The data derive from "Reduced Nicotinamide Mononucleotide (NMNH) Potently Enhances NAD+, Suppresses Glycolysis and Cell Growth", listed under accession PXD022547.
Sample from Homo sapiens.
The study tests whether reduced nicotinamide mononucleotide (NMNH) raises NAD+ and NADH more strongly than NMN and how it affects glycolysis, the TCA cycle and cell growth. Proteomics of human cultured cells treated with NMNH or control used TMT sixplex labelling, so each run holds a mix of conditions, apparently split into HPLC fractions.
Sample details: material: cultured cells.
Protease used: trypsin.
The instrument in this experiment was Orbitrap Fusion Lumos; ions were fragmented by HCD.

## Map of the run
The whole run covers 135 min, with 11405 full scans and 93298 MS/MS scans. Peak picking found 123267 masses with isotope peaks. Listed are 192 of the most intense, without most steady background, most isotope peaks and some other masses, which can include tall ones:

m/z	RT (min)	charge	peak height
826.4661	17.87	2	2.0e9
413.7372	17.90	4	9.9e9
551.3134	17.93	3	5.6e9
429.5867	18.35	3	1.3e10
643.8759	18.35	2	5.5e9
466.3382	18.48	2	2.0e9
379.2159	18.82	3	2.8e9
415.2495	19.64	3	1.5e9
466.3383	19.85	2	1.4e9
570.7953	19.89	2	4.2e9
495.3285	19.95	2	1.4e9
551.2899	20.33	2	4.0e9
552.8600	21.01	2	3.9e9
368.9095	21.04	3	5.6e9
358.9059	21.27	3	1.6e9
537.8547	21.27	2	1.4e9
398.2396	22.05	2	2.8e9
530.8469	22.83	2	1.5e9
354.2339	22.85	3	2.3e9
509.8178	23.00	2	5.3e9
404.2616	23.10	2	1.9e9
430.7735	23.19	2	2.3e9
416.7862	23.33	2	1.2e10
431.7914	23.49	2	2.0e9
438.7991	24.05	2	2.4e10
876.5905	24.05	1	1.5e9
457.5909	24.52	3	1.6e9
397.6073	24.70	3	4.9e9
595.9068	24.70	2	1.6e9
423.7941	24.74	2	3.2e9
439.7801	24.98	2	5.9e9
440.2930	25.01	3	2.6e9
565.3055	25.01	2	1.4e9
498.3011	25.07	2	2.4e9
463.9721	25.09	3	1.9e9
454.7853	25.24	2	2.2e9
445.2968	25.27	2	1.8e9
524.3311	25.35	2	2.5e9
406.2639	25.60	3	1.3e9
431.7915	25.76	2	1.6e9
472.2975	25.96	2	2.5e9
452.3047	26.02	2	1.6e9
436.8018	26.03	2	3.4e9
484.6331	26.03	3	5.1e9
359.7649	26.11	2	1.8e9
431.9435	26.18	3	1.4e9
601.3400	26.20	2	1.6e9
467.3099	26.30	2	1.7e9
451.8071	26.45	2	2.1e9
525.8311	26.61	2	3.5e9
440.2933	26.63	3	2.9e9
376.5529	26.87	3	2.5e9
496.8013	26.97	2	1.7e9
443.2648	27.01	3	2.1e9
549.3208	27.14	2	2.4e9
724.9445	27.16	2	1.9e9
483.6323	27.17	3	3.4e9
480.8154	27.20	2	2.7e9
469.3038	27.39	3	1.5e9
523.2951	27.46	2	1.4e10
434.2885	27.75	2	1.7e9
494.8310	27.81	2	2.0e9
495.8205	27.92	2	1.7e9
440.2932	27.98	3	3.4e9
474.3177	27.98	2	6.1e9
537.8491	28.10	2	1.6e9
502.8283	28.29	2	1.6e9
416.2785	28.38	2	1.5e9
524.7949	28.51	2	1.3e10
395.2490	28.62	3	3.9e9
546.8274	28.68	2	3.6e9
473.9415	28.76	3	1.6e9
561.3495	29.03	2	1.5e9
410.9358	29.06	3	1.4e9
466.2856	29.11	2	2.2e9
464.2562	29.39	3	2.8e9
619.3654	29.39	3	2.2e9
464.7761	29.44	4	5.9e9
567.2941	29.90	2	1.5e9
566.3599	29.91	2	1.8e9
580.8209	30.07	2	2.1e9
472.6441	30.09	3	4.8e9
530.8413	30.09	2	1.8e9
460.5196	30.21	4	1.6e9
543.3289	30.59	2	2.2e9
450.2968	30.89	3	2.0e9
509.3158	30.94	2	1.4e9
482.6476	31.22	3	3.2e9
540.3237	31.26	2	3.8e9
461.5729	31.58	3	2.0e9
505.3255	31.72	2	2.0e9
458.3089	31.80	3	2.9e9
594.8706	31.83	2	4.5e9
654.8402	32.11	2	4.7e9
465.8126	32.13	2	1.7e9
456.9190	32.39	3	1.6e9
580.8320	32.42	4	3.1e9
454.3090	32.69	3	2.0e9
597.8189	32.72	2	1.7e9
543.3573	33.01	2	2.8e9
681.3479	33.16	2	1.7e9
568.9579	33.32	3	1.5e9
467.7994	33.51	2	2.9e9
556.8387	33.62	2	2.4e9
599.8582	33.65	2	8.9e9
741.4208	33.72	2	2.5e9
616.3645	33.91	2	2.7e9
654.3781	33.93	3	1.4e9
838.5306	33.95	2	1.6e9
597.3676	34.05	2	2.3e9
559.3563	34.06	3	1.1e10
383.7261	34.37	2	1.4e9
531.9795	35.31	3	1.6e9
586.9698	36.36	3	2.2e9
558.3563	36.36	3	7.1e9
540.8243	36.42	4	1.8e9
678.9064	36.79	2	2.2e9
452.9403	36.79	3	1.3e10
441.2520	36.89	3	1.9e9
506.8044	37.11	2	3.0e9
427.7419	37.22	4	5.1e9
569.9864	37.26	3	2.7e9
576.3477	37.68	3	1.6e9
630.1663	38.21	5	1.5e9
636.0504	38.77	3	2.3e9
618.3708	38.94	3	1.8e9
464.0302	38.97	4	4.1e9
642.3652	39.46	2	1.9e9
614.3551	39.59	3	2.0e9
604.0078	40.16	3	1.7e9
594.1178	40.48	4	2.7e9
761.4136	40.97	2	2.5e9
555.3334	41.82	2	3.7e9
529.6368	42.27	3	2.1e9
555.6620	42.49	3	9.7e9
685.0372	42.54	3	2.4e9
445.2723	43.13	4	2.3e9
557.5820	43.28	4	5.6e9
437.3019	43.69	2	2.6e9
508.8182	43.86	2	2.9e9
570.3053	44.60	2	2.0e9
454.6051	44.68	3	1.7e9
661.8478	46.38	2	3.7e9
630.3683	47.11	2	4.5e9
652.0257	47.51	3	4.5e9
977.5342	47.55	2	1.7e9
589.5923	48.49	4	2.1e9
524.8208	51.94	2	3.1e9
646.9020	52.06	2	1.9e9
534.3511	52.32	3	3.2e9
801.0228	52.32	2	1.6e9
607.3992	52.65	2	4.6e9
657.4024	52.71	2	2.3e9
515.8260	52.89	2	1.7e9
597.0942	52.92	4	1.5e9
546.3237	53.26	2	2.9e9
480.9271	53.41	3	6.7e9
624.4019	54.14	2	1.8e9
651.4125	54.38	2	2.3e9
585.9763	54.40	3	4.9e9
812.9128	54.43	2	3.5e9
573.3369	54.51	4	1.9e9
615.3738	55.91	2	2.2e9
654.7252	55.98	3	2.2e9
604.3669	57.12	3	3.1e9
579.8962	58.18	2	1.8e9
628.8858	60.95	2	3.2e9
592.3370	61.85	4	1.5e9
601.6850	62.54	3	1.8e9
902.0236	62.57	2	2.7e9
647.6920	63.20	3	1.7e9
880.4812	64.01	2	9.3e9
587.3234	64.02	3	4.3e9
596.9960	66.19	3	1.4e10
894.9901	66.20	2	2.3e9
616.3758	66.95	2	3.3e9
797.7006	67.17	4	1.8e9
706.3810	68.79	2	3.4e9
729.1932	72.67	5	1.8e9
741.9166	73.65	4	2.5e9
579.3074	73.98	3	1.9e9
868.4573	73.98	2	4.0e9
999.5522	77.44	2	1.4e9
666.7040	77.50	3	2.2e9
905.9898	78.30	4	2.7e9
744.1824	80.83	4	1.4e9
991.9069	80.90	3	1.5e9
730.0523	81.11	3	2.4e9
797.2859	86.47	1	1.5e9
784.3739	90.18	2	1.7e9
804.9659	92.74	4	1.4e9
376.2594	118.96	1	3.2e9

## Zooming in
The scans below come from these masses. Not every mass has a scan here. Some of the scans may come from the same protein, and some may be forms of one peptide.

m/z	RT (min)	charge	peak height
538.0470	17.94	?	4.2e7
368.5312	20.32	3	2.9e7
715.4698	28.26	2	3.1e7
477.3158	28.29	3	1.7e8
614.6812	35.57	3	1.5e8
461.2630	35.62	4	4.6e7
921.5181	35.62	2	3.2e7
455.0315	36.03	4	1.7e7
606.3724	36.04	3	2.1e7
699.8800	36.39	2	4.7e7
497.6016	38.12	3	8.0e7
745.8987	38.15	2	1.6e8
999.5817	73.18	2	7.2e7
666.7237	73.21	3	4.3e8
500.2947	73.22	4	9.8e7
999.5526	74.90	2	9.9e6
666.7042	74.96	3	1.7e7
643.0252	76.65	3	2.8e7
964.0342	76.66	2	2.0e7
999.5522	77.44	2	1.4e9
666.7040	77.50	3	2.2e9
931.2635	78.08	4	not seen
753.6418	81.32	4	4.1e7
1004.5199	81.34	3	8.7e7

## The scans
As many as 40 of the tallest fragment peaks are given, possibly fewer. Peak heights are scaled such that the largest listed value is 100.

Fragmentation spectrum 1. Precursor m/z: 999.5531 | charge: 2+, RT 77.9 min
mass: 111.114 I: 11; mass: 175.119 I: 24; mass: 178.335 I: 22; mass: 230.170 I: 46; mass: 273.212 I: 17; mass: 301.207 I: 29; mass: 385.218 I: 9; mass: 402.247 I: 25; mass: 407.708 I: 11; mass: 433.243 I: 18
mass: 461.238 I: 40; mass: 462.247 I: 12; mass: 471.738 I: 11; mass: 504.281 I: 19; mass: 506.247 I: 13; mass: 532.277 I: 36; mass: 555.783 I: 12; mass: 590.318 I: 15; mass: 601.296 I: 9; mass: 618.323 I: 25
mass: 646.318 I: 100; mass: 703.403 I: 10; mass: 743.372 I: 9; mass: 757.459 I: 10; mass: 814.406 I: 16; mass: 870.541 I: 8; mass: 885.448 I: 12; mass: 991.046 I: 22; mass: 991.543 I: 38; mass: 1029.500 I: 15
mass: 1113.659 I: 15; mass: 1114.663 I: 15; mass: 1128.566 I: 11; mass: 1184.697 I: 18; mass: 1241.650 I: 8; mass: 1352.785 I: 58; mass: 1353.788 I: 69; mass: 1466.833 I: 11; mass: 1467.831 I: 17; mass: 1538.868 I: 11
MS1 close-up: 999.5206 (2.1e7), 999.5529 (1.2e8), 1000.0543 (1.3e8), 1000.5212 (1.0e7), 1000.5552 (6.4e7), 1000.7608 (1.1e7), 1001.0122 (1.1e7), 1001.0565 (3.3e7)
Rank 1: [+229.1629]-AC[+57.0215]ANPAAGSVILLENLR
Reliability: almost certain
From: Phosphoglycerate kinase 1 (PGK1, P00558)
Annotated peaks: {"175.119": "y1+", "230.170": "tag ion", "273.212": "a1+", "301.207": "b1+", "385.218": "y3-NH3+", "402.247": "y3+", "433.243": "a2+", "461.238": "b2+", "504.281": "a3+", "532.277": "b3+", "618.323": "a4+", "646.318": "b4+", "743.372": "b5+", "757.459": "y6+", "814.406": "b6+", "870.541": "y7+", "885.448": "b7+", "991.046": "parent-NH3++", "991.543": "parent-NH3++ isotope", "1029.500": "b9+", "1113.659": "y10+", "1114.663": "y10+ isotope", "1128.566": "b10+", "1184.697": "y11+", "1241.650": "b11+", "1352.785": "y13+", "1353.788": "y13+ isotope", "1466.833": "y14+", "1467.831": "b13+"}

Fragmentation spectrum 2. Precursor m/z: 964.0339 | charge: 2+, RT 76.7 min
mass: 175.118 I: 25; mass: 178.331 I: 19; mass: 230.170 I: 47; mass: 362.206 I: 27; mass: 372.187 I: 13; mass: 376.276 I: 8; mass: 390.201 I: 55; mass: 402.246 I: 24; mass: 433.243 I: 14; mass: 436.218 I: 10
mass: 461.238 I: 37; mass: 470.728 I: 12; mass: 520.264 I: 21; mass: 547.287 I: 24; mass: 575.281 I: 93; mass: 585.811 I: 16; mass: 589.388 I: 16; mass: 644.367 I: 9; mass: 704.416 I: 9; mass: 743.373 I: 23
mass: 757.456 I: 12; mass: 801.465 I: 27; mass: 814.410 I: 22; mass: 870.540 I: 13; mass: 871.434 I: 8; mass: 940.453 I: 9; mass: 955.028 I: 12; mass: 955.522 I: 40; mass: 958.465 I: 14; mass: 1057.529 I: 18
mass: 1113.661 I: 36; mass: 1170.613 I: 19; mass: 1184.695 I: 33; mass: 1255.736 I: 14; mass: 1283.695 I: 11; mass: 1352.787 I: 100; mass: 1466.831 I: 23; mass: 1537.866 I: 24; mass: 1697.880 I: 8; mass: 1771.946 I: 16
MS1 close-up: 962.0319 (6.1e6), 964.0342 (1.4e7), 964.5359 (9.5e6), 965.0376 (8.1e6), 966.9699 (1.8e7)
Relative to scan 1, the neutral mass is about 71.04 Da lighter. Recurring here: that scan's y1+, y3+, y6+, y7+, y10+, y11+, y13+ and y14+. Shifted by that mass: that scan's b2+ to 390.201 (b1+ here), b3+ to 461.238 (b2+ here), b4+ to 575.281 (b3+ here), b6+ to 743.373 (b5+ here), b7+ to 814.410 (b6+ here).
Rank 1: [+229.1629]-C[+57.0215]ANPAAGSVILLENLR
Reliability: almost certain
From: Phosphoglycerate kinase 1 (PGK1, P00558)
Annotated peaks: {"175.118": "y1+", "230.170": "tag ion", "362.206": "a1+", "390.201": "b1+", "402.246": "y3+", "433.243": "a2+", "461.238": "b2+", "547.287": "a3+", "575.281": "b3+", "644.367": "y5+", "743.373": "b5+", "757.456": "y6+", "814.410": "b6+", "870.540": "y7+", "871.434": "b7+", "940.453": "b8-H2O+", "955.028": "parent-H2O++", "955.522": "parent-NH3++", "958.465": "b8+", "1057.529": "b9+", "1113.661": "y10+", "1170.613": "b10+", "1184.695": "y11+", "1255.736": "y12+", "1283.695": "b11+", "1352.787": "y13+", "1466.831": "y14+", "1537.866": "y15+"}

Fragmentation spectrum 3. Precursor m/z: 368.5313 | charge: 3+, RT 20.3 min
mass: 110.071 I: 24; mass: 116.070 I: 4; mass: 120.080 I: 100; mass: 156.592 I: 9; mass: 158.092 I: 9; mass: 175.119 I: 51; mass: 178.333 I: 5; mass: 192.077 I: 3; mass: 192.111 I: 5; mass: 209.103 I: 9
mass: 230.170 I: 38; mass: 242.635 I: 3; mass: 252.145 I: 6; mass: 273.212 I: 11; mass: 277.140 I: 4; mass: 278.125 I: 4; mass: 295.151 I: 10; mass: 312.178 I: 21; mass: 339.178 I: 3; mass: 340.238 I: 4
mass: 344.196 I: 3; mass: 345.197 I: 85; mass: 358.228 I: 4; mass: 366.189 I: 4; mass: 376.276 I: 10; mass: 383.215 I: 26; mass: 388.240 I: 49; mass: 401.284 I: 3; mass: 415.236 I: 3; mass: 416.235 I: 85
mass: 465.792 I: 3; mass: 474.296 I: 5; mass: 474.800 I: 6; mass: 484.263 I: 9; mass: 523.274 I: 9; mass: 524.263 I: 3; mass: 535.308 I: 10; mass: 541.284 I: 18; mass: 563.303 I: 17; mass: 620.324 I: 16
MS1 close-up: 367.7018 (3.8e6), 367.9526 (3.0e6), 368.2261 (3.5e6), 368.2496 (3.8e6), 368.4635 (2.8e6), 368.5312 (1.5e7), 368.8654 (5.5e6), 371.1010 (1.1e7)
Rank 1: [+229.1629]-DAFGTAHR
Reliability: almost certain
From: Phosphoglycerate kinase 1 (PGK1, P00558) (or a close relative)
Annotated peaks: {"110.071": "imm(H)", "120.080": "imm(F)", "156.592": "y2++", "158.092": "y1-NH3+", "175.119": "y1+", "192.111": "y3++", "209.103": "internal AH", "230.170": "tag ion", "242.635": "y4++", "295.151": "y2-NH3+", "312.178": "y2+", "345.197": "b1+", "366.189": "y3-NH3+", "383.215": "y3+", "388.240": "a2+", "416.235": "b2+", "484.263": "y4+", "523.274": "y5-H2O+", "524.263": "y5-NH3+", "535.308": "a3+", "541.284": "y5+", "563.303": "b3+", "620.324": "b4+"}

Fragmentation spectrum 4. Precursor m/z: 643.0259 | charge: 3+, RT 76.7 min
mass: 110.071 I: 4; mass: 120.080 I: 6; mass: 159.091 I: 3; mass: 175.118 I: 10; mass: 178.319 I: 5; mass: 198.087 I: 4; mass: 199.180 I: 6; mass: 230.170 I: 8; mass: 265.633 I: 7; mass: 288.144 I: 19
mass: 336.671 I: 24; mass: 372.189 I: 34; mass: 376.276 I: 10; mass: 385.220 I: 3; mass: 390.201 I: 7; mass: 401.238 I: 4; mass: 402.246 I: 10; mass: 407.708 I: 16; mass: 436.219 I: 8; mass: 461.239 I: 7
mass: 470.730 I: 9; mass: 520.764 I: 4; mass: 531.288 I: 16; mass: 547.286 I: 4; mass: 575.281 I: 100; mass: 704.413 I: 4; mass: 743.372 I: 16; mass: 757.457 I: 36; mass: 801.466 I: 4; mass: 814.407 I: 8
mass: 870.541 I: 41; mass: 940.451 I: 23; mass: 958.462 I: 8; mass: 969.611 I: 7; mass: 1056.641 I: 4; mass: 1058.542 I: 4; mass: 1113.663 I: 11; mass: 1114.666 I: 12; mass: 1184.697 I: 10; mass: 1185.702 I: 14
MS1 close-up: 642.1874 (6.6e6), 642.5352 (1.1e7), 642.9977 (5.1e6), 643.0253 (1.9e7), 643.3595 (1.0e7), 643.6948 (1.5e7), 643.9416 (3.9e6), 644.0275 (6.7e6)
The same neutral mass as scan 2, in a different charge state and at about the same time. Recurring here: that scan's b6+, b8+, y1+, y3+, y6+, y7+, y10+ and y11+.
Rank 1: [+229.1629]-C[+57.0215]ANPAAGSVILLENLR
Reliability: almost certain
From: Phosphoglycerate kinase 1 (PGK1, P00558)
Annotated peaks: {"175.118": "y1+", "230.170": "tag ion", "385.220": "y3-NH3+", "390.201": "b1+", "402.246": "y3+", "461.239": "b2+", "531.288": "y4+", "547.286": "a3+", "575.281": "b3+", "743.372": "b5+", "757.457": "y6+", "814.407": "b6+", "870.541": "y7+", "940.451": "b8-H2O+", "958.462": "b8+", "969.611": "y8+", "1056.641": "y9+", "1113.663": "y10+", "1114.666": "y10+ isotope", "1184.697": "y11+", "1185.702": "y11+ isotope"}

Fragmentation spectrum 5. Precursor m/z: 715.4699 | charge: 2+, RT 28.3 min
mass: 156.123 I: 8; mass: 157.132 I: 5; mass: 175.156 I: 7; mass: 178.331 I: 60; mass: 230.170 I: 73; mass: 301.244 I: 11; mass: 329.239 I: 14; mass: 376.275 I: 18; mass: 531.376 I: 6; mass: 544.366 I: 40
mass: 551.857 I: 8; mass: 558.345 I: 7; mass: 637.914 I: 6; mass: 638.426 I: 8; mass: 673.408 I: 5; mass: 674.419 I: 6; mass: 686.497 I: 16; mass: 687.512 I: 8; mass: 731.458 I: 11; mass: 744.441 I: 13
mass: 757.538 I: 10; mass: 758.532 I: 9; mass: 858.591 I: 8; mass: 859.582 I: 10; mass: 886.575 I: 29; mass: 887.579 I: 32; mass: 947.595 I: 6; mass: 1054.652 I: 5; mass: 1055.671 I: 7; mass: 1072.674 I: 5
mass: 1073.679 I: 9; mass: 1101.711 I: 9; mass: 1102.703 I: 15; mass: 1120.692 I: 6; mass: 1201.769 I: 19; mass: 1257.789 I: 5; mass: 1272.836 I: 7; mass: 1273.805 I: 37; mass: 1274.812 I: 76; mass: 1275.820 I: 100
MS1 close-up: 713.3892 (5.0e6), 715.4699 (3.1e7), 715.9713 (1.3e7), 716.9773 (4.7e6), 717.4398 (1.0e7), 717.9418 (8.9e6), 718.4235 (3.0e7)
Rank 1: [+229.1629]-VK[+229.1629]AEPAK[+229.1629]
Reliability: almost certain
From: Phosphoglycerate kinase 1 (PGK1, P00558)
Annotated peaks: {"230.170": "tag ion", "301.244": "a1+", "329.239": "b1+", "376.275": "y1+", "544.366": "y3+", "558.345": "internal K[+229.1629]AE", "673.408": "y4+", "686.497": "b2+", "744.441": "y5+", "757.538": "b3+", "886.575": "b4+", "887.579": "b4+ isotope", "1101.711": "y6+"}

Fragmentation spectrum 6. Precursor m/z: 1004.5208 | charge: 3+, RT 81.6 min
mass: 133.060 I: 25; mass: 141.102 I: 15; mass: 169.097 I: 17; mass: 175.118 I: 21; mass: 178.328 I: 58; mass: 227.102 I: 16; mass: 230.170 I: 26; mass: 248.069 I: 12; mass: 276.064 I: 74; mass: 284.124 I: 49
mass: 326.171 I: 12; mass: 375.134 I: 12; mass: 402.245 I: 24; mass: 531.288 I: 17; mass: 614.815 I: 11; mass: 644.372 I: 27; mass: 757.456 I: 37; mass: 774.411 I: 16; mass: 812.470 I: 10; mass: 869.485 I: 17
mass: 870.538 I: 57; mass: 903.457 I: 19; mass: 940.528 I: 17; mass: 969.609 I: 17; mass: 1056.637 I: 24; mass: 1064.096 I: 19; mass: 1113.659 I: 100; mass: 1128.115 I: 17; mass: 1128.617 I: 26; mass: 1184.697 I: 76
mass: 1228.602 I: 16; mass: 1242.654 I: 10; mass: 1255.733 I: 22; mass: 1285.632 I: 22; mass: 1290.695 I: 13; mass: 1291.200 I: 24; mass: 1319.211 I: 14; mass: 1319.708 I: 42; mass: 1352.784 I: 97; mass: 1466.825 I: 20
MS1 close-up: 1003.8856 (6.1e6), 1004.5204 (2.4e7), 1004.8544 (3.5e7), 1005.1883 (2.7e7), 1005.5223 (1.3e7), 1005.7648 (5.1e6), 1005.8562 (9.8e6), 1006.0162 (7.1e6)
Against scan 1, this peptide measures about 1013.45 Da heavier. The peaks in common include that scan's y1+, y3+, y6+, y7+, y10+, y11+, y13+ and y14+.
Rank 1: DC[+57.0215]VGPEVEK[+229.1629]AC[+57.0215]ANPAAGSVILLENLR
Reliability: almost certain
From: Phosphoglycerate kinase 1 (PGK1, P00558)
Annotated peaks: {"141.102": "internal PA-CO", "169.097": "internal PA", "175.118": "y1+", "227.102": "internal PE", "230.170": "tag ion", "248.069": "a2+", "276.064": "b2+", "284.124": "internal GPE", "326.171": "internal PEV", "375.134": "b3+", "402.245": "y3+", "531.288": "y4+", "644.372": "y5+", "757.456": "y6+", "812.470": "internal PEVEK[+229.1629]", "870.538": "y7+", "969.609": "y8+", "1056.637": "y9+", "1113.659": "y10+", "1128.115": "y19++", "1128.617": "y19++ isotope", "1184.697": "y11+", "1255.733": "y12+", "1290.695": "y22++", "1291.200": "y22++ isotope", "1319.211": "y23++", "1319.708": "y23++ isotope", "1352.784": "y13+", "1466.825": "y14+"}

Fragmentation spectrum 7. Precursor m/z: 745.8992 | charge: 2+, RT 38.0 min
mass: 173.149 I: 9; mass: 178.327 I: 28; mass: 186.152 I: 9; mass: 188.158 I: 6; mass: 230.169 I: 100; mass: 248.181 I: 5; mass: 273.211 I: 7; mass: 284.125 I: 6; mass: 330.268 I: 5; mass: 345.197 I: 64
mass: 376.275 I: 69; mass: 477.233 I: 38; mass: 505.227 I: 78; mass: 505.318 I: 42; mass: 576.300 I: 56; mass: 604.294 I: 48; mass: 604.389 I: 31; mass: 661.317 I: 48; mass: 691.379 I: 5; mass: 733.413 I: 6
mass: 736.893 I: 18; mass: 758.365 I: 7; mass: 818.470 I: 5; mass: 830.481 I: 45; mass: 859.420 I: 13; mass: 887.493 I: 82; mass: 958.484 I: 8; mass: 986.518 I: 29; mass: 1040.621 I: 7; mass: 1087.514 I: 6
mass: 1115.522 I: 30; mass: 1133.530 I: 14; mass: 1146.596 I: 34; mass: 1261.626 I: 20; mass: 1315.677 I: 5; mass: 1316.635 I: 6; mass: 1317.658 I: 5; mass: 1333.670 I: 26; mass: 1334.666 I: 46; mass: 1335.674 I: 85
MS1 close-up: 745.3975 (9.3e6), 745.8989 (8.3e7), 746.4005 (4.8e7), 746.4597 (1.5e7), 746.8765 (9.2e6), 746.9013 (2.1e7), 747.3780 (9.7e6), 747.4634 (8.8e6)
Rank 1: [+229.1629]-DC[+57.0215]VGPEVEK[+229.1629]
Reliability: almost certain
From: Phosphoglycerate kinase 1 (PGK1, P00558)
Annotated peaks: {"230.169": "tag ion", "284.125": "internal GPE", "345.197": "b1+", "376.275": "y1+", "477.233": "a2+", "505.227": "b2+", "505.318": "y2+", "576.300": "a3+", "604.294": "b3+", "604.389": "y3+", "661.317": "b4+", "736.893": "parent-H2O++", "758.365": "b5+", "830.481": "y5+", "1115.522": "b8+", "1146.596": "y8+"}

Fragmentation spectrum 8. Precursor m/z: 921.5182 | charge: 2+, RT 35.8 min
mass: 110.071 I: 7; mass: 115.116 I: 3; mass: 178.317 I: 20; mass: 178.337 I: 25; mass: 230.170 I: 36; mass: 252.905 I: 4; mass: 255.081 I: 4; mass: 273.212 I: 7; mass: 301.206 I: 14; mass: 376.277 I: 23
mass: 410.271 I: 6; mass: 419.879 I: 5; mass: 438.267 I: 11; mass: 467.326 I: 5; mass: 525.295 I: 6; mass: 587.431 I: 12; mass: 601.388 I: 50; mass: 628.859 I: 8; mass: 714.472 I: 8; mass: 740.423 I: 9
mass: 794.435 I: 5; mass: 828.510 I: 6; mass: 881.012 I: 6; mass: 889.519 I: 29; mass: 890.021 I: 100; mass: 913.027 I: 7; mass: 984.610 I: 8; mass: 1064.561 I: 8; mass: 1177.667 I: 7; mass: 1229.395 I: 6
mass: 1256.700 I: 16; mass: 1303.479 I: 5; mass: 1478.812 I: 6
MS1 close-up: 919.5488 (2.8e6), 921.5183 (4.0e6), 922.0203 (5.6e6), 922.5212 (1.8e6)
Rank 1: [+229.1629]-AHSSM[+15.9949]VGVNLPQK[+229.1629]
Reliability: almost certain
From: Phosphoglycerate kinase 1 (PGK1, P00558)
Annotated peaks: {"110.071": "imm(H)", "230.170": "tag ion", "273.212": "a1+", "301.206": "b1+", "376.277": "y1+", "410.271": "a2+", "438.267": "b2+", "525.295": "b3+", "601.388": "y3+", "714.472": "y4+", "794.435": "b6-CH4SO+", "828.510": "y5+", "889.519": "parent-CH4SO++", "984.610": "y7+"}

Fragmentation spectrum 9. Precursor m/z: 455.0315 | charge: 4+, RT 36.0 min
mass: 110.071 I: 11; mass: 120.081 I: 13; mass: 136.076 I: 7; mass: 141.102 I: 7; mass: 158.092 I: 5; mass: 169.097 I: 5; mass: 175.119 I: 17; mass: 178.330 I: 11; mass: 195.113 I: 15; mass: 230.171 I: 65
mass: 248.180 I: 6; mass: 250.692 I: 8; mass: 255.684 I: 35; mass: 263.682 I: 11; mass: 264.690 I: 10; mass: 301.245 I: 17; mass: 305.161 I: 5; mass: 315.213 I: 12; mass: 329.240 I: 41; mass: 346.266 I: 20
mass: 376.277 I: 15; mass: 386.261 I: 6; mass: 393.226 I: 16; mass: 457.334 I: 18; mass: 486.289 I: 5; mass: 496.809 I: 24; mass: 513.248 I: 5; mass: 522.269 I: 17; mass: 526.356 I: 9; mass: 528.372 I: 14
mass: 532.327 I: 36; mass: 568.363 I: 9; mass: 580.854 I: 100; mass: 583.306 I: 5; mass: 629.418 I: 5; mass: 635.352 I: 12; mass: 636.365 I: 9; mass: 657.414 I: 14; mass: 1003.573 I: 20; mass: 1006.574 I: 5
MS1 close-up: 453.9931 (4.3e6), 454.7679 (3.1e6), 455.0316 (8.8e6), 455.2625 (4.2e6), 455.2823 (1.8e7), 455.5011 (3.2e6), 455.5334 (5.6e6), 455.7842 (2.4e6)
Rank 1: VK[+229.1629]AEPAK[+229.1629]IEAFR
Reliability: almost certain
From: Phosphoglycerate kinase 1 (PGK1, P00558)
Annotated peaks: {"120.081": "imm(F)", "141.102": "internal PA-CO", "158.092": "y1-NH3+", "169.097": "internal PA", "175.119": "y1+", "230.171": "tag ion", "255.684": "b3-H2O++", "264.690": "b3++", "305.161": "y2-NH3+", "393.226": "y3+", "457.334": "b2+", "496.809": "y6++", "522.269": "y4+", "526.356": "internal PAK[+229.1629]", "528.372": "b3+", "532.327": "y7++", "580.854": "y8++", "629.418": "a4+", "635.352": "y5+", "636.365": "y9-H2O++", "657.414": "b4+"}

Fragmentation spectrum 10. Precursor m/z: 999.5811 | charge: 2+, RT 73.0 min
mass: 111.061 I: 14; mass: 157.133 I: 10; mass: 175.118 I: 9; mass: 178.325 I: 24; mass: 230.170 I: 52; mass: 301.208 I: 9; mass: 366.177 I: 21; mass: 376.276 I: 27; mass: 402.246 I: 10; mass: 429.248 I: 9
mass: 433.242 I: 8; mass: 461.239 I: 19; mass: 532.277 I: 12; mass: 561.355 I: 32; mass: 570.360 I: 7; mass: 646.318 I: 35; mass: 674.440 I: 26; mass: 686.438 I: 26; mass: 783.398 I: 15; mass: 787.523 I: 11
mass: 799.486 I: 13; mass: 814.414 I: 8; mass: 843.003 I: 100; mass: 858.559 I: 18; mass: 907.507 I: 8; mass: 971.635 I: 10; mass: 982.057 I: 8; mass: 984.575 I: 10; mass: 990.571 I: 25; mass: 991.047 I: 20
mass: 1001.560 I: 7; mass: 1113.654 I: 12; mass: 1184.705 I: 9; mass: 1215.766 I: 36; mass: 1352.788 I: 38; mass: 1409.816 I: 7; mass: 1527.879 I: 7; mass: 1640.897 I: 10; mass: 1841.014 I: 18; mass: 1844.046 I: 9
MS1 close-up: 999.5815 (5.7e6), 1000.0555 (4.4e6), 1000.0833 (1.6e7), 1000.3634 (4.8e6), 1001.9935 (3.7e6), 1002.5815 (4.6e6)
Rank 1: ALESPERPFLAILGGAK[+229.1629]
Reliability: almost certain
From: Phosphoglycerate kinase 1 (PGK1, P00558)
Annotated peaks: {"157.133": "a2+", "230.170": "tag ion", "376.276": "y1+", "429.248": "internal PFLA", "561.355": "y4+", "674.440": "y5+", "686.438": "y11++", "783.398": "b7+", "787.523": "y6+", "799.486": "y13++", "843.003": "y14++", "858.559": "y7+", "990.571": "parent-H2O++", "1215.766": "y10+"}

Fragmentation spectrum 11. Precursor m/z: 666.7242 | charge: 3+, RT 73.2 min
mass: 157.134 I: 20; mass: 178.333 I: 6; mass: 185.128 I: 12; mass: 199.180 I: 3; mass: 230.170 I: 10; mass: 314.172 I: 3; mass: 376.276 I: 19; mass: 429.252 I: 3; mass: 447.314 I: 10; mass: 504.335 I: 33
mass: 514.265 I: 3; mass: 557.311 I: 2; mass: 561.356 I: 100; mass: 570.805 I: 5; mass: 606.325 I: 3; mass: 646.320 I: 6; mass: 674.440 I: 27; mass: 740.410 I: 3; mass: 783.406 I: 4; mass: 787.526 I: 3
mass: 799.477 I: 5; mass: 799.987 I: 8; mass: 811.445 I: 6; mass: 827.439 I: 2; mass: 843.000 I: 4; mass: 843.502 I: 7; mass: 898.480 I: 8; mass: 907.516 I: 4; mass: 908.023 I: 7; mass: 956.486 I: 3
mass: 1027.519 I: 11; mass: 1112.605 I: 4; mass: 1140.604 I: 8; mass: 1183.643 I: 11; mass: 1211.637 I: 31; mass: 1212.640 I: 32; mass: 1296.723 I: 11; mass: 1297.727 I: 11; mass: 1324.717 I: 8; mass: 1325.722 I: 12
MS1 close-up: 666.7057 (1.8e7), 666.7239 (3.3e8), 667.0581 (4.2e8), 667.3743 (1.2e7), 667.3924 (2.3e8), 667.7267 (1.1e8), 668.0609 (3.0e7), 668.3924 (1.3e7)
The same neutral mass as scan 10, in a different charge state and at about the same time. Recurring here: that scan's b7+, y1+, y4+, y5+, y6+, y13++ and y14++.
Rank 1: ALESPERPFLAILGGAK[+229.1629]
Reliability: almost certain
From: Phosphoglycerate kinase 1 (PGK1, P00558)
Annotated peaks: {"157.134": "a2+", "185.128": "b2+", "230.170": "tag ion", "314.172": "b3+", "376.276": "y1+", "429.252": "internal PFLA", "447.314": "y2+", "504.335": "y3+", "514.265": "b9++", "561.356": "y4+", "570.805": "b10++", "606.325": "b11++", "674.440": "y5+", "740.410": "internal PERPFL", "783.406": "b7+", "787.526": "y6+", "799.477": "y13++", "843.000": "y14++", "843.502": "y14++ isotope", "907.516": "y15++", "908.023": "y15++ isotope", "1027.519": "b9+", "1112.605": "a10+", "1140.604": "b10+", "1183.643": "a11+", "1211.637": "b11+", "1212.640": "b11+ isotope", "1296.723": "a12+", "1297.727": "a12+ isotope", "1324.717": "b12+", "1325.722": "b12+ isotope"}

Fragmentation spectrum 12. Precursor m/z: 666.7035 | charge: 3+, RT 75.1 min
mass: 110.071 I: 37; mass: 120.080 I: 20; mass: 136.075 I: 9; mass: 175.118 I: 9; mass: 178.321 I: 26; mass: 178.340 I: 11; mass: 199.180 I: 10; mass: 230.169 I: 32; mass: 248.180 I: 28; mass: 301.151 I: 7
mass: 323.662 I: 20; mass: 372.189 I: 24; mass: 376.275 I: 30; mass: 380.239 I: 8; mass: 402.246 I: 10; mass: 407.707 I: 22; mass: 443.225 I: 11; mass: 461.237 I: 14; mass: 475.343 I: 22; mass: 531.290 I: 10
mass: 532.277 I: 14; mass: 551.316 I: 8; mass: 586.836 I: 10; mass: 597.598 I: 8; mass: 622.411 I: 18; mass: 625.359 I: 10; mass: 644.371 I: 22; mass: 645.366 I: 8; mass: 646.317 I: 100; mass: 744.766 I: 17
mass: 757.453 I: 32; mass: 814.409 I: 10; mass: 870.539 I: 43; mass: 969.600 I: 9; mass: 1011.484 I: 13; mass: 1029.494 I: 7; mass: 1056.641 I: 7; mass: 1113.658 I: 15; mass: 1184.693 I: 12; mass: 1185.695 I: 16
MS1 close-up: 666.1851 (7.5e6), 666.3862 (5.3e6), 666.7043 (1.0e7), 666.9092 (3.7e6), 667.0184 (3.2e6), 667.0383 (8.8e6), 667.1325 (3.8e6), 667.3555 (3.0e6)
Same neutral mass as scan 1, at another charge, but 3 min earlier. The peaks in common include scan 1's b6+, b9+, y1+, y3+, y6+, y7+, y10+ and y11+.
Rank 1: [+229.1629]-AC[+57.0215]ANPAAGSVILLENLR
Reliability: almost certain
From: Phosphoglycerate kinase 1 (PGK1, P00558)
Annotated peaks: {"175.118": "y1+", "230.169": "tag ion", "402.246": "y3+", "443.225": "b2-H2O+", "461.237": "b2+", "531.290": "y4+", "532.277": "b3+", "644.371": "y5+", "646.317": "b4+", "757.453": "y6+", "814.409": "b6+", "870.539": "y7+", "969.600": "y8+", "1011.484": "b9-H2O+", "1029.494": "b9+", "1056.641": "y9+", "1113.658": "y10+", "1184.693": "y11+", "1185.695": "y11+ isotope"}

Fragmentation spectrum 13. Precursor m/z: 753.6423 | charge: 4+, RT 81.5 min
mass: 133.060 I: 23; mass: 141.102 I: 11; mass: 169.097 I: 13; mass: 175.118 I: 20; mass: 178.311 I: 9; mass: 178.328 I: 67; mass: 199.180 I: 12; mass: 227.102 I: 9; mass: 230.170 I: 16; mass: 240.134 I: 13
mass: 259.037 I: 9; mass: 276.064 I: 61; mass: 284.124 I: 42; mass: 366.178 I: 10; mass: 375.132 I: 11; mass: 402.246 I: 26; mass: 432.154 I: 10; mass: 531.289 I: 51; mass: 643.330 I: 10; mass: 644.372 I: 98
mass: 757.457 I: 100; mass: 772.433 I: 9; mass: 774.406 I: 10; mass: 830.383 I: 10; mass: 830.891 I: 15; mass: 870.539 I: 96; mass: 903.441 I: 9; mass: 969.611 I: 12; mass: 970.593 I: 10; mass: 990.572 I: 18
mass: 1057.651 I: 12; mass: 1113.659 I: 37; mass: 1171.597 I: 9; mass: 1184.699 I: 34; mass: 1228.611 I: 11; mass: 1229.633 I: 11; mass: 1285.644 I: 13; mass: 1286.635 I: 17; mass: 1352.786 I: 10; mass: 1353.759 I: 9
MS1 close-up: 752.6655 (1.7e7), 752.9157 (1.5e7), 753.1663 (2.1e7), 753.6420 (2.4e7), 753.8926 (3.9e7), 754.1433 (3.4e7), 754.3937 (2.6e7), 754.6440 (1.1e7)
Same neutral mass as scan 6, in a different charge state and at about the same time. Recurring here: scan 6's y4+, y5+, y6+, y7+, y8+, y10+, y11+ and y13+.
Rank 1: DC[+57.0215]VGPEVEK[+229.1629]AC[+57.0215]ANPAAGSVILLENLR
Reliability: almost certain
From: Phosphoglycerate kinase 1 (PGK1, P00558)
Annotated peaks: {"141.102": "internal PA-CO", "169.097": "internal PA", "175.118": "y1+", "227.102": "internal PE", "230.170": "tag ion", "240.134": "internal PAA", "276.064": "b2+", "284.124": "internal GPE", "375.132": "b3+", "402.246": "y3+", "432.154": "b4+", "531.289": "y4+", "644.372": "y5+", "757.457": "y6+", "830.383": "b13++", "830.891": "b13++ isotope", "870.539": "y7+", "969.611": "y8+", "1113.659": "y10+", "1184.699": "y11+", "1352.786": "y13+"}

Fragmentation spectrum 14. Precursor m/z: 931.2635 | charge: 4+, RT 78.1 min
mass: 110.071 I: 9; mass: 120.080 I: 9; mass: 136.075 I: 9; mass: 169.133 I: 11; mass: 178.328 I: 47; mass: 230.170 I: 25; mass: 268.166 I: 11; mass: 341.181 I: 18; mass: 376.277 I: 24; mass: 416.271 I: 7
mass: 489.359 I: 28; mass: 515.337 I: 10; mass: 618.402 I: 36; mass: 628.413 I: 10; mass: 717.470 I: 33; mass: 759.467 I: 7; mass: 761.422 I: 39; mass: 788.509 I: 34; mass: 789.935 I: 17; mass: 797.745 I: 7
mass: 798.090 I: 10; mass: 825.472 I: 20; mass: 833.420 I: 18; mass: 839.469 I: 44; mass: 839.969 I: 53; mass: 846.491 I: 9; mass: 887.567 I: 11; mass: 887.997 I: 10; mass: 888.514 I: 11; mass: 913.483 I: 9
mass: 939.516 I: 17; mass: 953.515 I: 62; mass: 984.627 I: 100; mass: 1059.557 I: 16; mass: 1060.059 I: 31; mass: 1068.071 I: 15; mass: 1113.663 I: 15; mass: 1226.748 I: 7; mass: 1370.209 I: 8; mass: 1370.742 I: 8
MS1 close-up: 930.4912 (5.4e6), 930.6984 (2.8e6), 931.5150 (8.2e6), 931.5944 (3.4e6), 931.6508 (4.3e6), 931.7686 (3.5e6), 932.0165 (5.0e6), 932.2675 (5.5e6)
Rank 1: SVVLMSHLGRPDGVPMPDK[+229.1629]YSLEPVAVELK[+229.1629]
Reliability: highly likely
From: Phosphoglycerate kinase 1 (PGK1, P00558)
Annotated peaks: {"110.071": "imm(H)", "136.075": "imm(Y)", "230.170": "tag ion", "268.166": "b3-H2O+", "376.277": "y1+", "489.359": "y2+", "618.402": "y3+", "717.470": "y4+", "788.509": "y5+", "887.567": "y6+", "913.483": "b23+++", "984.627": "y7+", "1113.663": "y8+", "1226.748": "y9+"}

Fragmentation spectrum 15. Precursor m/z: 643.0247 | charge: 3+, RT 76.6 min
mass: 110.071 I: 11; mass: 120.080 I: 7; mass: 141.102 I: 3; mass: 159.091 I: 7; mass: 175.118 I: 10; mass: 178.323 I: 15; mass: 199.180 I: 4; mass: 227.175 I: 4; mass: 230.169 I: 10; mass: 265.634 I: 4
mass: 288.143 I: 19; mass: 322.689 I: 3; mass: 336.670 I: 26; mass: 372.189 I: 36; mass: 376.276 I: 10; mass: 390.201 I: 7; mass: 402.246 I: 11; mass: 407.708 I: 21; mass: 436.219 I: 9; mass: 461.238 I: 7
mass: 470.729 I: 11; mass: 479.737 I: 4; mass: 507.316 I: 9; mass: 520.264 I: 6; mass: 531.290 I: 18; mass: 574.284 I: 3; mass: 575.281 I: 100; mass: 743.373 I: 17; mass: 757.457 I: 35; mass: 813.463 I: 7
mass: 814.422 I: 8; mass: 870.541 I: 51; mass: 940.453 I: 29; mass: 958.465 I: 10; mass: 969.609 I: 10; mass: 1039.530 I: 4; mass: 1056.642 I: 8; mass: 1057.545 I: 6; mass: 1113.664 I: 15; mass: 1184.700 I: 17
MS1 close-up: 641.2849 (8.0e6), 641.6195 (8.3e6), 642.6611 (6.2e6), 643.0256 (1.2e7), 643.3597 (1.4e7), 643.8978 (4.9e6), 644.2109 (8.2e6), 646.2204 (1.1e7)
The same neutral mass as scan 2, in a different charge state and at about the same time. Shared peaks include scan 2's b5+, b8+, y1+, y3+, y6+, y7+, y10+ and y11+.
Rank 1: [+229.1629]-C[+57.0215]ANPAAGSVILLENLR
Reliability: almost certain
From: Phosphoglycerate kinase 1 (PGK1, P00558)
Annotated peaks: {"175.118": "y1+", "199.180": "internal IL-CO", "227.175": "internal IL", "230.169": "tag ion", "322.689": "y5++", "390.201": "b1+", "402.246": "y3+", "461.238": "b2+", "531.290": "y4+", "575.281": "b3+", "743.373": "b5+", "757.457": "y6+", "870.541": "y7+", "940.453": "b8-H2O+", "958.465": "b8+", "969.609": "y8+", "1039.530": "b9-H2O+", "1056.642": "y9+", "1113.664": "y10+", "1184.700": "y11+"}

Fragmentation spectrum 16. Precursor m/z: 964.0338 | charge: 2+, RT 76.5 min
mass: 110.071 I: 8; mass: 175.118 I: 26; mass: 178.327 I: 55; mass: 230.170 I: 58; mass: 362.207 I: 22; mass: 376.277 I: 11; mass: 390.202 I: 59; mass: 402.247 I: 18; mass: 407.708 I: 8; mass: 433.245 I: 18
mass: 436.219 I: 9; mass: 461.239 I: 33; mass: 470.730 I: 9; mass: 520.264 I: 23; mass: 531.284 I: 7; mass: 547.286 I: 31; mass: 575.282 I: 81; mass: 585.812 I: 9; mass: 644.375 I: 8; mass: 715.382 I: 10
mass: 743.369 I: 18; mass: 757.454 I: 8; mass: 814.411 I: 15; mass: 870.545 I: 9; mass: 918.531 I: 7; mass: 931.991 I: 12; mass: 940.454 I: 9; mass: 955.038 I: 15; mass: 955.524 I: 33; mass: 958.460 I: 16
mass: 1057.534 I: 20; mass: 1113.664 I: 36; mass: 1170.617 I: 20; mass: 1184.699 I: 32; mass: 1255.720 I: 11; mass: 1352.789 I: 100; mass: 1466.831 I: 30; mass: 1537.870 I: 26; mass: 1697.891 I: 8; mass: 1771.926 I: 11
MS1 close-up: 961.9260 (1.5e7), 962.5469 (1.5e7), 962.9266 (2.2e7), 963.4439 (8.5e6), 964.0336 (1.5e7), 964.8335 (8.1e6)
The same precursor as scan 2 and at about the same time. Recurring here: that scan's y5+, y6+, y7+, y10+, y11+, y13+, y14+ and y15+.
Rank 1: [+229.1629]-C[+57.0215]ANPAAGSVILLENLR
Reliability: almost certain
From: Phosphoglycerate kinase 1 (PGK1, P00558)
Annotated peaks: {"175.118": "y1+", "230.170": "tag ion", "362.207": "a1+", "390.202": "b1+", "402.247": "y3+", "433.245": "a2+", "461.239": "b2+", "531.284": "y4+", "547.286": "a3+", "575.282": "b3+", "644.375": "y5+", "743.369": "b5+", "757.454": "y6+", "814.411": "b6+", "870.545": "y7+", "940.454": "b8-H2O+", "955.038": "parent-H2O++", "955.524": "parent-NH3++", "958.460": "b8+", "1057.534": "b9+", "1113.664": "y10+", "1170.617": "b10+", "1184.699": "y11+", "1352.789": "y13+", "1466.831": "y14+", "1537.870": "y15+"}

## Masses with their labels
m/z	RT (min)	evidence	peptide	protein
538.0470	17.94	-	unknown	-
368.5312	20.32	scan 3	[+229.1629]-DAFGTAHR	PGK1 (or a close relative)
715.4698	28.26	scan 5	[+229.1629]-VK[+229.1629]AEPAK[+229.1629]	PGK1
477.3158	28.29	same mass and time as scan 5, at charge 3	[+229.1629]-VK[+229.1629]AEPAK[+229.1629]	PGK1
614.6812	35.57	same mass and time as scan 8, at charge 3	[+229.1629]-AHSSM[+15.9949]VGVNLPQK[+229.1629]	PGK1
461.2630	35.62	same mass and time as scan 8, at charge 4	[+229.1629]-AHSSM[+15.9949]VGVNLPQK[+229.1629]	PGK1
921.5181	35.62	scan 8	[+229.1629]-AHSSM[+15.9949]VGVNLPQK[+229.1629]	PGK1
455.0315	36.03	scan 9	VK[+229.1629]AEPAK[+229.1629]IEAFR	PGK1
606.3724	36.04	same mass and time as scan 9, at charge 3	VK[+229.1629]AEPAK[+229.1629]IEAFR	PGK1
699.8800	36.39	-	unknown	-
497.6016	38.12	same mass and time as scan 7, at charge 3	[+229.1629]-DC[+57.0215]VGPEVEK[+229.1629]	PGK1
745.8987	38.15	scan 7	[+229.1629]-DC[+57.0215]VGPEVEK[+229.1629]	PGK1
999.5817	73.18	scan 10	ALESPERPFLAILGGAK[+229.1629]	PGK1
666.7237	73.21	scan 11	ALESPERPFLAILGGAK[+229.1629]	PGK1
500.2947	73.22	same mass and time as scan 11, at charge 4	ALESPERPFLAILGGAK[+229.1629]	PGK1
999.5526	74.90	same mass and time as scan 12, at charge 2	[+229.1629]-AC[+57.0215]ANPAAGSVILLENLR	PGK1
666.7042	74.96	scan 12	[+229.1629]-AC[+57.0215]ANPAAGSVILLENLR	PGK1
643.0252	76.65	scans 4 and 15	[+229.1629]-C[+57.0215]ANPAAGSVILLENLR	PGK1
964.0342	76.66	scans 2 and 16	[+229.1629]-C[+57.0215]ANPAAGSVILLENLR	PGK1
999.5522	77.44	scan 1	[+229.1629]-AC[+57.0215]ANPAAGSVILLENLR	PGK1
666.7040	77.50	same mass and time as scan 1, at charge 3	[+229.1629]-AC[+57.0215]ANPAAGSVILLENLR	PGK1
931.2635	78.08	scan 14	SVVLMSHLGRPDGVPMPDK[+229.1629]YSLEPVAVELK[+229.1629]	PGK1
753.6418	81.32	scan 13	DC[+57.0215]VGPEVEK[+229.1629]AC[+57.0215]ANPAAGSVILLENLR	PGK1
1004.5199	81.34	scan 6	DC[+57.0215]VGPEVEK[+229.1629]AC[+57.0215]ANPAAGSVILLENLR	PGK1

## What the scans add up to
- Scans 1, 2, 3, 4, 5, 6, 7, 8, 9, 10, 11, 12, 13, 14, 15 and 16: 10 peptides of Phosphoglycerate kinase 1 (PGK1, P00558). These scans cover residues 57-86, 98-123, 140-151, 164-184 and 200-216 of its 417 residues. 1 of the peptides could also come from a close relative.